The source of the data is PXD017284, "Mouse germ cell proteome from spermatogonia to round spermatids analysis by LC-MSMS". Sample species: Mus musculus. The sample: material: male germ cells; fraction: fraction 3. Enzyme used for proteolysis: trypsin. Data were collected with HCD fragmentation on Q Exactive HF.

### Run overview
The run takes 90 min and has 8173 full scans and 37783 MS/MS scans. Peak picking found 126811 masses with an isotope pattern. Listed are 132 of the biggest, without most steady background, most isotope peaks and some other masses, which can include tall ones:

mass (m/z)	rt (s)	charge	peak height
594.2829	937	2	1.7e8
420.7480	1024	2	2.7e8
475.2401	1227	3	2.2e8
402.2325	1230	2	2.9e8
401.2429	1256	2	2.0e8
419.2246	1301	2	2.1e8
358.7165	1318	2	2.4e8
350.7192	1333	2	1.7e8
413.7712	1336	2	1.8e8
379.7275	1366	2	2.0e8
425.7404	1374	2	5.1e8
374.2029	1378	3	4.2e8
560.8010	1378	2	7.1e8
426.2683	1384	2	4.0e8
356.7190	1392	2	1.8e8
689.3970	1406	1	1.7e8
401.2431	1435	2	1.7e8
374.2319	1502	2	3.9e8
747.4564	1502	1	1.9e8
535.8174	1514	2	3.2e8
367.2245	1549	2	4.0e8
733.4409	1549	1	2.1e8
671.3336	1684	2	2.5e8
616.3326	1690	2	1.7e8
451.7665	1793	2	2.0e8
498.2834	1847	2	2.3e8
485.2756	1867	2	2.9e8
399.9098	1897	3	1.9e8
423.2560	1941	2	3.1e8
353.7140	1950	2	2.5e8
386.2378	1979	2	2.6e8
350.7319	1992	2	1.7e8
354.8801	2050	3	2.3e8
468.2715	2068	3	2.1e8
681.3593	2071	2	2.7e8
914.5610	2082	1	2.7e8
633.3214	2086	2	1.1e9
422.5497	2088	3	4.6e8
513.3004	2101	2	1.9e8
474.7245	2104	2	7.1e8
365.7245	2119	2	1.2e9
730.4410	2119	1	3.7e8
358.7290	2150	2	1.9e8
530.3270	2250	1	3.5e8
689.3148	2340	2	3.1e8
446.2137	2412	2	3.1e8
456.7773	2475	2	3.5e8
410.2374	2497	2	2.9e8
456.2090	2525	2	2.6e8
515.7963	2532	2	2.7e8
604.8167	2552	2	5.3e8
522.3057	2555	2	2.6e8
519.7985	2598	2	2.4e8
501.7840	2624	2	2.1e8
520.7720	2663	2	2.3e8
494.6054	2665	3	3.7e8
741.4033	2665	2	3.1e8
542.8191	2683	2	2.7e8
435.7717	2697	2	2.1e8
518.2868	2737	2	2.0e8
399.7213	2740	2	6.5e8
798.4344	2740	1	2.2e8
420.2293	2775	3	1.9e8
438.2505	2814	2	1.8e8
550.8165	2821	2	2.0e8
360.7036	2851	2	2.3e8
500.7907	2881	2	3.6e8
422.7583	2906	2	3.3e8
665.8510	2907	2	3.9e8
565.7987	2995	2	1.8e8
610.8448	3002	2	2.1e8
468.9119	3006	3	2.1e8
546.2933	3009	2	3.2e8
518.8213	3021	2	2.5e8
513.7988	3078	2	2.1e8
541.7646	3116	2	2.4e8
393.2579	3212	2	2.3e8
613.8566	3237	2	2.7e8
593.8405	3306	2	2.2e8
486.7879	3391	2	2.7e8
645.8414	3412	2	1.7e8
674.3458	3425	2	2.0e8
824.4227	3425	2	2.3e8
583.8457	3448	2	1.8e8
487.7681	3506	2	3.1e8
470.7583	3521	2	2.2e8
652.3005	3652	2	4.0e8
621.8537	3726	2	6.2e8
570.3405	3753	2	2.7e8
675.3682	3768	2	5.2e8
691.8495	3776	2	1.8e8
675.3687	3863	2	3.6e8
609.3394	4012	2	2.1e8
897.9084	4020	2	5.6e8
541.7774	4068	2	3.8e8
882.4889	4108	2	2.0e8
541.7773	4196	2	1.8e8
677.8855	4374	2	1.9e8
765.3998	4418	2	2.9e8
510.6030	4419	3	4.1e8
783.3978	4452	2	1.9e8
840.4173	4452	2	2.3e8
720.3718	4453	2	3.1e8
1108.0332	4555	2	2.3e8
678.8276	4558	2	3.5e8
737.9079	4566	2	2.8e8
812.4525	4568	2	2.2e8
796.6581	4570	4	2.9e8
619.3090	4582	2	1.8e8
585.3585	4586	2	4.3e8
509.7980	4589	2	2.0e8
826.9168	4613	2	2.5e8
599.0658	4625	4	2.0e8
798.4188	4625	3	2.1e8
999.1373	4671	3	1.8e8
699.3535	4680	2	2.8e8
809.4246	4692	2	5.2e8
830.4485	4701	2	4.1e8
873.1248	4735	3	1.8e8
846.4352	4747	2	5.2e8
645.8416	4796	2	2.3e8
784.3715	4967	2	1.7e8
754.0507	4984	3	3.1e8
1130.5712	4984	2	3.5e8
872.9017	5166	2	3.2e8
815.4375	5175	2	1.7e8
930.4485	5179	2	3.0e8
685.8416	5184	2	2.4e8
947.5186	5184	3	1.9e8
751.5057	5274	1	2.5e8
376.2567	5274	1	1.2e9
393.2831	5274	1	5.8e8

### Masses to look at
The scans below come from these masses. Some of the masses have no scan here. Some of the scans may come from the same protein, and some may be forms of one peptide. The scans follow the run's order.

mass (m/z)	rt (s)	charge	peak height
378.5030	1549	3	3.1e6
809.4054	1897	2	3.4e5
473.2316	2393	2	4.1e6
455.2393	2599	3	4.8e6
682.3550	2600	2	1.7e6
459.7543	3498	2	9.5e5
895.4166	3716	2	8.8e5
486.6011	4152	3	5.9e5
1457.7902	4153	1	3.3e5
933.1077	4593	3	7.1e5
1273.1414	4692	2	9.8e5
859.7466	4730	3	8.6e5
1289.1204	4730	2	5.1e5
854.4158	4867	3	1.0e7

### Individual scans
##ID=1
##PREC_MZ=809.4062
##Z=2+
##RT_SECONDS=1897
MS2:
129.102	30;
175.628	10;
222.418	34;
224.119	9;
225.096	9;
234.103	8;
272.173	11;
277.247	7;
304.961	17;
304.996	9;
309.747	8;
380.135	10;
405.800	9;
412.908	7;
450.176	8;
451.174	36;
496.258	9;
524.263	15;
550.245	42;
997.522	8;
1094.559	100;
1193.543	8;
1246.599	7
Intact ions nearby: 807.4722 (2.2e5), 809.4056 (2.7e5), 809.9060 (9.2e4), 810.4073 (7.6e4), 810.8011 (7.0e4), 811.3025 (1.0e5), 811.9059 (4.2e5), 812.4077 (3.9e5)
Top candidate: WLSHPVSNEQPAPR
Match confidence: toss-up, 60%
Protein: Nicolin-1 (Nicn1, Q9CQM0), if the peptide is right
Fragment assignments:
y2 272.173
b4 524.263
y9 997.522
y10 1094.559

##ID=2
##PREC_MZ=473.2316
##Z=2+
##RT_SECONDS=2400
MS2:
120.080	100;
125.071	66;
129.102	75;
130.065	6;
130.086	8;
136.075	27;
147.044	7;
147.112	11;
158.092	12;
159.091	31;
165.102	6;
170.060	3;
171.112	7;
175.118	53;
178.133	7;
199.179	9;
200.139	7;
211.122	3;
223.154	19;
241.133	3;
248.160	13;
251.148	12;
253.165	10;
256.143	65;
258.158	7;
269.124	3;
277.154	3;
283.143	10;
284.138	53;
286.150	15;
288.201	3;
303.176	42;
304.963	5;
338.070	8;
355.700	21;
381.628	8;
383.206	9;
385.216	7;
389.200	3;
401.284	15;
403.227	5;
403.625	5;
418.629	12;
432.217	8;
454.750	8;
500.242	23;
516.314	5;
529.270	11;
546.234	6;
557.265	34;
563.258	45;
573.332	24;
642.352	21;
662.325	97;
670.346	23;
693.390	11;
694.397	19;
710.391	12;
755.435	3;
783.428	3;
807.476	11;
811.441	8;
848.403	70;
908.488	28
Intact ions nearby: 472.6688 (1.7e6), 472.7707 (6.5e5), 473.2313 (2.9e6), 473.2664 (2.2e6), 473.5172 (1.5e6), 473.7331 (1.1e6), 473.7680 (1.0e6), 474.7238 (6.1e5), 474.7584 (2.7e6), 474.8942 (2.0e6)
Top candidate: PWVMEQR
Match confidence: near certain, 99%
Protein: Protein O-GlcNAcase (Oga, Q9EQQ9)
Fragment assignments:
y1-NH3 158.092
Imm-W 159.091
y1 175.118
a2 256.143
b2 284.138
y2-NH3 286.150
y2 303.176
b3 383.206
y3 432.217
y4-NH3 546.234
y4 563.258
y5 662.325
y6 848.403

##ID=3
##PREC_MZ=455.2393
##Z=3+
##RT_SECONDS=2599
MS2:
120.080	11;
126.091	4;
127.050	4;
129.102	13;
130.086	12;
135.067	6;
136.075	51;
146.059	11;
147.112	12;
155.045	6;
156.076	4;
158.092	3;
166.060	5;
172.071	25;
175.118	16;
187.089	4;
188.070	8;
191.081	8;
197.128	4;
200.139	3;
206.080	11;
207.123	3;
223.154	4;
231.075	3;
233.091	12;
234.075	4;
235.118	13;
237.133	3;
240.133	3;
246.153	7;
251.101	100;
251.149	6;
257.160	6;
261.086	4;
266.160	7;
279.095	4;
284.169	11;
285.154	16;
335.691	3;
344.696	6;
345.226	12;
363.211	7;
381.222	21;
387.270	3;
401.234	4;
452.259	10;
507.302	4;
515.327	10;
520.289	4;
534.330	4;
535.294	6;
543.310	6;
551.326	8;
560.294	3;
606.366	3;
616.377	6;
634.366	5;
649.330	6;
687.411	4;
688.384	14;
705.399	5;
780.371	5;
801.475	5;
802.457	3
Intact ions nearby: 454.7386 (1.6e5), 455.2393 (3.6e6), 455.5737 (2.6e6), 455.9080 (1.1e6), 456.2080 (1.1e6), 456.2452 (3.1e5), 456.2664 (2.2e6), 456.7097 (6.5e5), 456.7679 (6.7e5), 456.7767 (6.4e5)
Top candidate: DYGNLLHVAPHK
Match confidence: near certain, 99%
Protein: Holliday junction recognition protein (Hjurp, Q6PG16)
Fragment assignments:
y1-H2O 129.102
y1-NH3 130.086
Imm-Y 136.075
y1 147.112
int(GN) 172.071
int(PH-CO) 207.123
int(LH-CO) 223.154
int(PH) 235.118
int(HV) 237.133
a2 251.101
int(LH) 251.149
b2-H2O 261.086
y2-H2O 266.160
b2 279.095
y2 284.169
int(GNL) 285.154
y6^2 344.696
y3-H2O 363.211
y3 381.222
y7^2 401.234
y4 452.259
y10^2 543.310
y5 551.326
y6 688.384
y7 801.475

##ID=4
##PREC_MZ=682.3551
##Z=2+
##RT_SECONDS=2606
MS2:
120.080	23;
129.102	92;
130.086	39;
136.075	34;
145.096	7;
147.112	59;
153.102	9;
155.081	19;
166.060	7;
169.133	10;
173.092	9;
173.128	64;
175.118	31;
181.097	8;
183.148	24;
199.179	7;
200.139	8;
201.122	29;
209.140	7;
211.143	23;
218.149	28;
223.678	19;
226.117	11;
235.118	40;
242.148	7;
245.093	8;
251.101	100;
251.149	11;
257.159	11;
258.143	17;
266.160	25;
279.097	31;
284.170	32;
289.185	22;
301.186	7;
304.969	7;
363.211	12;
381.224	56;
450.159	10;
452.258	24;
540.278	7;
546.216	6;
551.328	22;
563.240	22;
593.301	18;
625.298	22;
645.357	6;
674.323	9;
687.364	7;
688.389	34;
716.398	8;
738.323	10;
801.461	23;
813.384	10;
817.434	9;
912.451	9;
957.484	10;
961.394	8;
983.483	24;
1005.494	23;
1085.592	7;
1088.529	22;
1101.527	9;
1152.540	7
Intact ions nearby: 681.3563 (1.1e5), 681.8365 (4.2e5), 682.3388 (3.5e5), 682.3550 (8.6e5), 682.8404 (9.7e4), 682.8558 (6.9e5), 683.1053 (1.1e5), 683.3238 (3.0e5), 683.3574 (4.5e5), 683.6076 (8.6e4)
The same neutral mass as scan 3, at another charge and at about the same time. The peaks in common include scan 3's b2, y1, y2, y3, y4, y5, y6 and y7.
Top candidate: DYGNLLHVAPHK
Match confidence: near certain, 99%
Protein: Holliday junction recognition protein (Hjurp, Q6PG16)
Fragment assignments:
y1-H2O 129.102
y1-NH3 130.086
Imm-Y 136.075
y1 147.112
int(PH) 235.118
a2 251.101
int(LH) 251.149
y2-H2O 266.160
b2 279.097
y2 284.170
y3-H2O 363.211
y3 381.224
b4 450.159
y4 452.258
b5-NH3 546.216
y5 551.328
b5 563.240
y6 688.389
y7 801.461
b7 813.384
b8 912.451
b9 983.483
Another precursor seems to contribute: LPM(ox)GMTAENLAAK (2+, m/z 681.84): b2 211.143, y2 218.149, y3 289.185, y6 645.357, y8 817.434, y10 1005.494

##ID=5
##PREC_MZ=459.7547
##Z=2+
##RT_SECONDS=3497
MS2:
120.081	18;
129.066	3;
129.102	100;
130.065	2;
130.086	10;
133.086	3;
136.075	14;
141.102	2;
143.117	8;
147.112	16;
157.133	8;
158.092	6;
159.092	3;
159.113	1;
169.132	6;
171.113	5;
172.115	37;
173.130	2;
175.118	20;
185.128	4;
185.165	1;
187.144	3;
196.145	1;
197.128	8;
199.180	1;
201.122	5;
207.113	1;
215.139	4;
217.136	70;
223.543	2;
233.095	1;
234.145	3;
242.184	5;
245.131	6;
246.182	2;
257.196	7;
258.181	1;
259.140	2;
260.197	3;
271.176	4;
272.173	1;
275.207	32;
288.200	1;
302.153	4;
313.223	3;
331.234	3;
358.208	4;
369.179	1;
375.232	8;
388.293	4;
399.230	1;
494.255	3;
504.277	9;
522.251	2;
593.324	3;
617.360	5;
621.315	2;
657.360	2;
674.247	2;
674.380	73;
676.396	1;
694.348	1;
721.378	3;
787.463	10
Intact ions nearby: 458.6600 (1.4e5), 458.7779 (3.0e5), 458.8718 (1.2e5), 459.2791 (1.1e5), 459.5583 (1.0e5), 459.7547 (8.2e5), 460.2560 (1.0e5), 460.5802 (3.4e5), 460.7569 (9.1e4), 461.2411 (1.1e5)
Top candidate: MIGLESLR
Match confidence: near certain, 99%
Protein: Volume-regulated anion channel subunit LRRC8D (Lrrc8d, Q8BGR2)
Fragment assignments:
y1-NH3 158.092
y1 175.118
a2 217.136
b2 245.131
y2-NH3 271.176
y2 288.200
b3 302.153
y3-NH3 358.208
y3 375.232
y4 504.277
y5 617.360
y6-NH3 657.360
y6 674.380
y7 787.463

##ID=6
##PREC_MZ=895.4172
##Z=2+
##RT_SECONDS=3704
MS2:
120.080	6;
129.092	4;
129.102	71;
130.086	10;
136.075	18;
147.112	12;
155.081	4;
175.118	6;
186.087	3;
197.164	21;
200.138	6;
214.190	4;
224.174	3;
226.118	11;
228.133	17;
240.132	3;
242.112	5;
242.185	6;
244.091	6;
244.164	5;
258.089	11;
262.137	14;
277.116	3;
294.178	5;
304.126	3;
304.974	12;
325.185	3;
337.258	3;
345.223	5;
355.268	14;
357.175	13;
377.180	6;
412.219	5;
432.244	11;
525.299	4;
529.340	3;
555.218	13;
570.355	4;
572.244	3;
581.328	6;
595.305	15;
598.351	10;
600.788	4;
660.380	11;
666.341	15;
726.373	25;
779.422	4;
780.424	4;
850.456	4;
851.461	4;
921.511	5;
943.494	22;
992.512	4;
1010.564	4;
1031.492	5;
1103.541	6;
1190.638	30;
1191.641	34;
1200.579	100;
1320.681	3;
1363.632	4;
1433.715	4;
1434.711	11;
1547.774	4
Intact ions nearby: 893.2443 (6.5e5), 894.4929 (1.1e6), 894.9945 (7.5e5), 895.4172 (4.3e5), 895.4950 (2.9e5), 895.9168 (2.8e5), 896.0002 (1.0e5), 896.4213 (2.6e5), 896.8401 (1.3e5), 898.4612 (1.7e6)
Top candidate: GQGPSYPC(cam)PADMAIVAR
Match confidence: near certain, 99%
Protein: Holliday junction recognition protein (Hjurp, Q6PG16)
Fragment assignments:
Imm-Y 136.075
y1 175.118
b2 186.087
int(GPS) 242.112
y3 345.223
y5 529.340
b6-H2O 572.244
y11^2 600.788
y6 660.380
y9 943.494
y10 1103.541
y11 1200.579
y12 1363.632

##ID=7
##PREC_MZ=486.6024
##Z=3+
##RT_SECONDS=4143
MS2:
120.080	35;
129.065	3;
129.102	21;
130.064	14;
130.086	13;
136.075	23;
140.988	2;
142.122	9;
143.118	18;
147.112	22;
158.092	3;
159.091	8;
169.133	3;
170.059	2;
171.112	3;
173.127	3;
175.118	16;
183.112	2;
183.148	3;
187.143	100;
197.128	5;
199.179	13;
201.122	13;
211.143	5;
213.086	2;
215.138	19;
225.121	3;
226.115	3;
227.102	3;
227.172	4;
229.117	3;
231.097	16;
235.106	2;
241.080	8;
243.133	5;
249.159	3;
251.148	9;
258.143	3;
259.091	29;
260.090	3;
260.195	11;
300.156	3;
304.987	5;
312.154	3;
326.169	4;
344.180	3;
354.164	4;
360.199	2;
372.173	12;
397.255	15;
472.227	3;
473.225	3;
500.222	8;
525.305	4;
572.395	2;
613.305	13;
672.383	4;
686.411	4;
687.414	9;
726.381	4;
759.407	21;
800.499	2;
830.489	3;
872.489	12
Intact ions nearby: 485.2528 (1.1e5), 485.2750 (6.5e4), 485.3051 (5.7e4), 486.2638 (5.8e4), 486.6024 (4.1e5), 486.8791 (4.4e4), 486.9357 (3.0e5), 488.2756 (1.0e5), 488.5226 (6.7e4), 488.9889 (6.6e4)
Top candidate: TIEEIISFQHLK
Match confidence: near certain, 99%
Protein: Volume-regulated anion channel subunit LRRC8D (Lrrc8d, Q8BGR2)
Fragment assignments:
Imm-F 120.080
y1-H2O 129.102
y1-NH3 130.086
y1 147.112
int(IS-CO) 173.127
int(IS-H2O) 183.112
a2 187.143
b2-H2O 197.128
int(II-CO) 199.179
int(IS) 201.122
b2 215.138
int(IE-H2O) 225.121
int(II) 227.172
int(EE-CO) 231.097
int(SF) 235.106
int(EE-H2O) 241.080
int(IE) 243.133
int(HL) 251.148
int(EE) 259.091
y2 260.195
b3-H2O 326.169
b3 344.180
int(IEE-H2O) 354.164
int(IEE) 372.173
y3 397.255
b4 473.225
int(SFQH) 500.222
y4 525.305
y5 672.383
y6 759.407
y7 872.489

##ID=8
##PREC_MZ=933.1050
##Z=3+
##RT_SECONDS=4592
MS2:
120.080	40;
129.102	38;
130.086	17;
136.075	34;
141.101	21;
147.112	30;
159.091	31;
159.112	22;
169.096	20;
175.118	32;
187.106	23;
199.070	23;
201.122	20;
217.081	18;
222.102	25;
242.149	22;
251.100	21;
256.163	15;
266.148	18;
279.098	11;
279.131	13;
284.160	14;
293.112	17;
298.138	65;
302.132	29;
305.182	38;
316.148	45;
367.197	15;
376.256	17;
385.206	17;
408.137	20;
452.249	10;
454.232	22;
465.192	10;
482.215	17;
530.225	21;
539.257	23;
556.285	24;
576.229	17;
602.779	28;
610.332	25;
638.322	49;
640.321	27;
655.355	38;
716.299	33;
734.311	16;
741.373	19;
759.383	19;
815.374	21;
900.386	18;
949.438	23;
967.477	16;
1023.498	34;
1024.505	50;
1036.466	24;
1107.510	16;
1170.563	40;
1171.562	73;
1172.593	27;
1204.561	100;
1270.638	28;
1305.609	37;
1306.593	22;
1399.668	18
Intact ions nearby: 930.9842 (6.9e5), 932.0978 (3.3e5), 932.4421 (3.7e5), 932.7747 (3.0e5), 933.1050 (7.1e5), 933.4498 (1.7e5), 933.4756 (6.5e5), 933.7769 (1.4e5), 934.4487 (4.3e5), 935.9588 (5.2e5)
Top candidate: DTVMTWVPSVTSSVTPASGC(cam)QDAISAK isolated at M+2
Match confidence: very likely, 90%
Protein: Holliday junction recognition protein (Hjurp, Q6PG16)
Fragment assignments:
y1-H2O 129.102
y1-NH3 130.086
y1 147.112
Imm-W 159.091
b2-H2O 199.070
y2-NH3 201.122
b2 217.081
int(VPS-H2O) 266.148
int(VPS) 284.160
b3-H2O 298.138
y3 305.182
b3 316.148
int(PSVT) 385.206
b5-H2O 530.225
y12^2 602.779
b6-H2O 716.299
b6 734.311
b7-H2O 815.374
y9 949.438
y10 1036.466
y11 1107.510
y12 1204.561
y13 1305.609

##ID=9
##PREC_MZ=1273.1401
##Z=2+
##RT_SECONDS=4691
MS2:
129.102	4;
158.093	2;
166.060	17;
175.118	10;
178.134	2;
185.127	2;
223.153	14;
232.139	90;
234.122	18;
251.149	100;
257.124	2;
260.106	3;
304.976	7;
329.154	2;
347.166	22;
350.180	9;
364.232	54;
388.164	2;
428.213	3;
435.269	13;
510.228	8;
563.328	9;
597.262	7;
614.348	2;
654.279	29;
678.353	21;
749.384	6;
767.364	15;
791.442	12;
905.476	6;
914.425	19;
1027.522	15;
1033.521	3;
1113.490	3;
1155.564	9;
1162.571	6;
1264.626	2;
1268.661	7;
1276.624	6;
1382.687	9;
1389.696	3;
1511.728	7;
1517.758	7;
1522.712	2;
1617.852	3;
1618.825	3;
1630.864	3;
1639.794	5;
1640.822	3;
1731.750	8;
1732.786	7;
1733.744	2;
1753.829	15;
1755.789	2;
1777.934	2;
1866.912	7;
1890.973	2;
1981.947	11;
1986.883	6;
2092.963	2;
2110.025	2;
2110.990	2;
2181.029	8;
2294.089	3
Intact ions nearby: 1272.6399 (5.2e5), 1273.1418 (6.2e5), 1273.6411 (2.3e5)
Top candidate: LHIAQDINQENLQLFLGSYN(deam)GR isolated at M+1
Match confidence: very likely, 90%
Protein: Protein NDRG3 (Ndrg3, Q9QYF9)
Fragment assignments:
y1-NH3 158.093
y1 175.118
int(IA) 185.127
a2 223.153
y2 232.139
b2 251.149
y3-H2O 329.154
y3 347.166
b3 364.232
int(IAQD) 428.213
b4 435.269
y4 510.228
b5 563.328
y5 597.262
y6 654.279
b6 678.353
y7 767.364
b7 791.442
b8 905.476
y8 914.425
y9 1027.522
b9 1033.521
y10 1155.564
b10 1162.571
y11 1268.661
b11 1276.624
y12 1382.687
b12 1389.696
y13 1511.728
b13 1517.758
b14 1630.864
y14 1639.794
y15 1753.829
b15 1777.934
y16 1866.912
b16 1890.973
y17 1981.947
y18-NH3 2092.963
y18 2110.025
y19 2181.029
y20 2294.089

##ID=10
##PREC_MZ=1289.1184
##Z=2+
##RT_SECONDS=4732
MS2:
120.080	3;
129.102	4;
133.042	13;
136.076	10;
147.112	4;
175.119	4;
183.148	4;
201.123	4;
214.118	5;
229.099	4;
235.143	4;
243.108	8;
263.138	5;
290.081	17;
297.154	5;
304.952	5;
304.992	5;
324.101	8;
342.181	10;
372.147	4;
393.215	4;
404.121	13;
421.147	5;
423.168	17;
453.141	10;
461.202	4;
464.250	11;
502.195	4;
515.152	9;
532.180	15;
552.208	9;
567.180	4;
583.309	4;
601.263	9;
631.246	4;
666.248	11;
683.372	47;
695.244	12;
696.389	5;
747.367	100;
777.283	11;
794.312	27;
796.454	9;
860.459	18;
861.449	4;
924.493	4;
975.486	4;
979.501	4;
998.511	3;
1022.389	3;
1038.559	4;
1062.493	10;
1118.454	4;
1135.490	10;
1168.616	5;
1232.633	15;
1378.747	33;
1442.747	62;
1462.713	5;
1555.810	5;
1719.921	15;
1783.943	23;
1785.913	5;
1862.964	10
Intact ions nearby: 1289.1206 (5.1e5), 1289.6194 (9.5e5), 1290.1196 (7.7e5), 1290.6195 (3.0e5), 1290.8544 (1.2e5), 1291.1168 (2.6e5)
Top candidate: VYC(cam)ENQPMLPIGLSDIPGEAM(ox)VK
Match confidence: near certain, 99%
Protein: Casein kinase II subunit beta (Csnk2b, P67871)
Fragment assignments:
y1-H2O 129.102
Imm-C(cam) 133.042
Imm-Y 136.076
y1 147.112
int(LS) 201.123
int(PM) 229.099
a2 235.143
int(NQ) 243.108
b2 263.138
int(C(cam)E) 290.081
int(YC(cam)) 324.101
int(PML) 342.181
y3 393.215
int(C(cam)EN) 404.121
b3 423.168
int(YC(cam)E) 453.141
y4 464.250
int(PGEAM(ox)) 502.195
int(C(cam)ENQ) 532.180
b4 552.208
int(PIGLSD) 583.309
int(PGEAM(ox)V) 601.263
b5 666.248
y7-CH4SO 683.372
y7 747.367
b6-NH3 777.283
b6 794.312
y8-CH4SO 796.454
y8 860.459
y9 975.486
y10-CH4SO 998.511
b8 1022.389
y10 1062.493
b9-NH3 1118.454
b9 1135.490
y12-CH4SO 1168.616
y12 1232.633
y14-CH4SO 1378.747
y14 1442.747
y15 1555.810
y17-CH4SO 1719.921
y17 1783.943

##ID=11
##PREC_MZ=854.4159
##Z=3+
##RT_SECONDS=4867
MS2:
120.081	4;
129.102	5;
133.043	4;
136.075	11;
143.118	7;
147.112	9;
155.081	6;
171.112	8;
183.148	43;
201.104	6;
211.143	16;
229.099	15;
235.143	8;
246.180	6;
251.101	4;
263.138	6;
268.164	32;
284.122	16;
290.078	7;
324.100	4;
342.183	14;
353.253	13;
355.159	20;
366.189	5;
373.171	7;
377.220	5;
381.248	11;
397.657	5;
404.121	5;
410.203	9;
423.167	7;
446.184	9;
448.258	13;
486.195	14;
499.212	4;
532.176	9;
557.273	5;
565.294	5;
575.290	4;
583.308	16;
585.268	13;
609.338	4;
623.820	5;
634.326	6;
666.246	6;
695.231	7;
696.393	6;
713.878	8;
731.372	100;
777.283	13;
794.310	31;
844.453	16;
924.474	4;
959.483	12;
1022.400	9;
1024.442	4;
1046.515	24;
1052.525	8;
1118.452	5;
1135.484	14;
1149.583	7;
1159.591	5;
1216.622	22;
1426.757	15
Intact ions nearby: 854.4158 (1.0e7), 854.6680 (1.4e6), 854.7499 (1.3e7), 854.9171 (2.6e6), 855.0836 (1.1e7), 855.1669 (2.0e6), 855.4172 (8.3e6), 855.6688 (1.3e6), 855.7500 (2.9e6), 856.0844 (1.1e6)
Relative to scan 10, this peptide measures about 16.00 Da lighter. The peaks in common include that scan's b2, b3, b5, b6, b8, b9 and y1. Shifted by that mass: that scan's y3 to 377.220, y4 to 448.258, y7 to 731.372, y8 to 844.453, y9 to 959.483.
Top candidate: VYC(cam)ENQPMLPIGLSDIPGEAMVK
Match confidence: near certain, 99%
Protein: Casein kinase II subunit beta (Csnk2b, P67871)
Fragment assignments:
y1-H2O 129.102
Imm-C(cam) 133.043
Imm-Y 136.075
int(IG-CO) 143.118
y1 147.112
int(PG) 155.081
int(IG) 171.112
int(LP-CO) 183.148
int(PM-CO) 201.104
int(LP) 211.143
int(PM) 229.099
a2 235.143
y2 246.180
b2 263.138
int(PIG) 268.164
int(PGE) 284.122
int(C(cam)E) 290.078
int(YC(cam)) 324.100
int(PML) 342.183
int(PGEA) 355.159
y7^2 366.189
int(GLSD) 373.171
y3 377.220
int(LPIG) 381.248
int(C(cam)EN) 404.121
b3 423.167
y4 448.258
int(C(cam)ENQ) 532.176
int(PIGLSD) 583.308
int(PGEAMV) 585.268
int(PMLPIG) 609.338
y6 634.326
b5 666.246
y14^2 713.878
y7 731.372
b6-NH3 777.283
b6 794.310
y8 844.453
y9 959.483
b8 1022.400
y10 1046.515
b9-NH3 1118.452
b9 1135.484
y11 1159.591
y12 1216.622
y14 1426.757

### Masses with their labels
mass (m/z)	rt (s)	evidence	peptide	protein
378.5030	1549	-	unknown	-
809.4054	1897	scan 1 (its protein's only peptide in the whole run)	WLSHPVSNEQPAPR (uncertain)	Nicn1, if the peptide is right (rests on one peptide)
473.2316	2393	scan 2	PWVMEQR	Oga
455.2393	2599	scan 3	DYGNLLHVAPHK	Hjurp
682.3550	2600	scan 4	DYGNLLHVAPHK	Hjurp
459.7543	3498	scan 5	MIGLESLR	Lrrc8d
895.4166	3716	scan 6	GQGPSYPC(cam)PADMAIVAR	Hjurp
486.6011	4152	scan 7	TIEEIISFQHLK	Lrrc8d
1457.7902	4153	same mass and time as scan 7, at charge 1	TIEEIISFQHLK	Lrrc8d
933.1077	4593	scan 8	DTVMTWVPSVTSSVTPASGC(cam)QDAISAK isolated at M+2	Hjurp
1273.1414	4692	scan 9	LHIAQDINQENLQLFLGSYN(deam)GR isolated at M+1	Ndrg3
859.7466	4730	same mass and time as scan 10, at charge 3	VYC(cam)ENQPMLPIGLSDIPGEAM(ox)VK	Csnk2b
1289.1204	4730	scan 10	VYC(cam)ENQPMLPIGLSDIPGEAM(ox)VK	Csnk2b
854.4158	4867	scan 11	VYC(cam)ENQPMLPIGLSDIPGEAMVK	Csnk2b

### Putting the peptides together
- Scans 3, 4, 6 and 8: 3 peptides of Holliday junction recognition protein (Hjurp, Q6PG16). These scans cover residues 158-184, 198-214 and 324-335 of its 667 residues.
- Scans 5 and 7: 2 peptides of Volume-regulated anion channel subunit LRRC8D (Lrrc8d, Q8BGR2). These scans cover residues 579-586 and 673-684 of its 859 residues.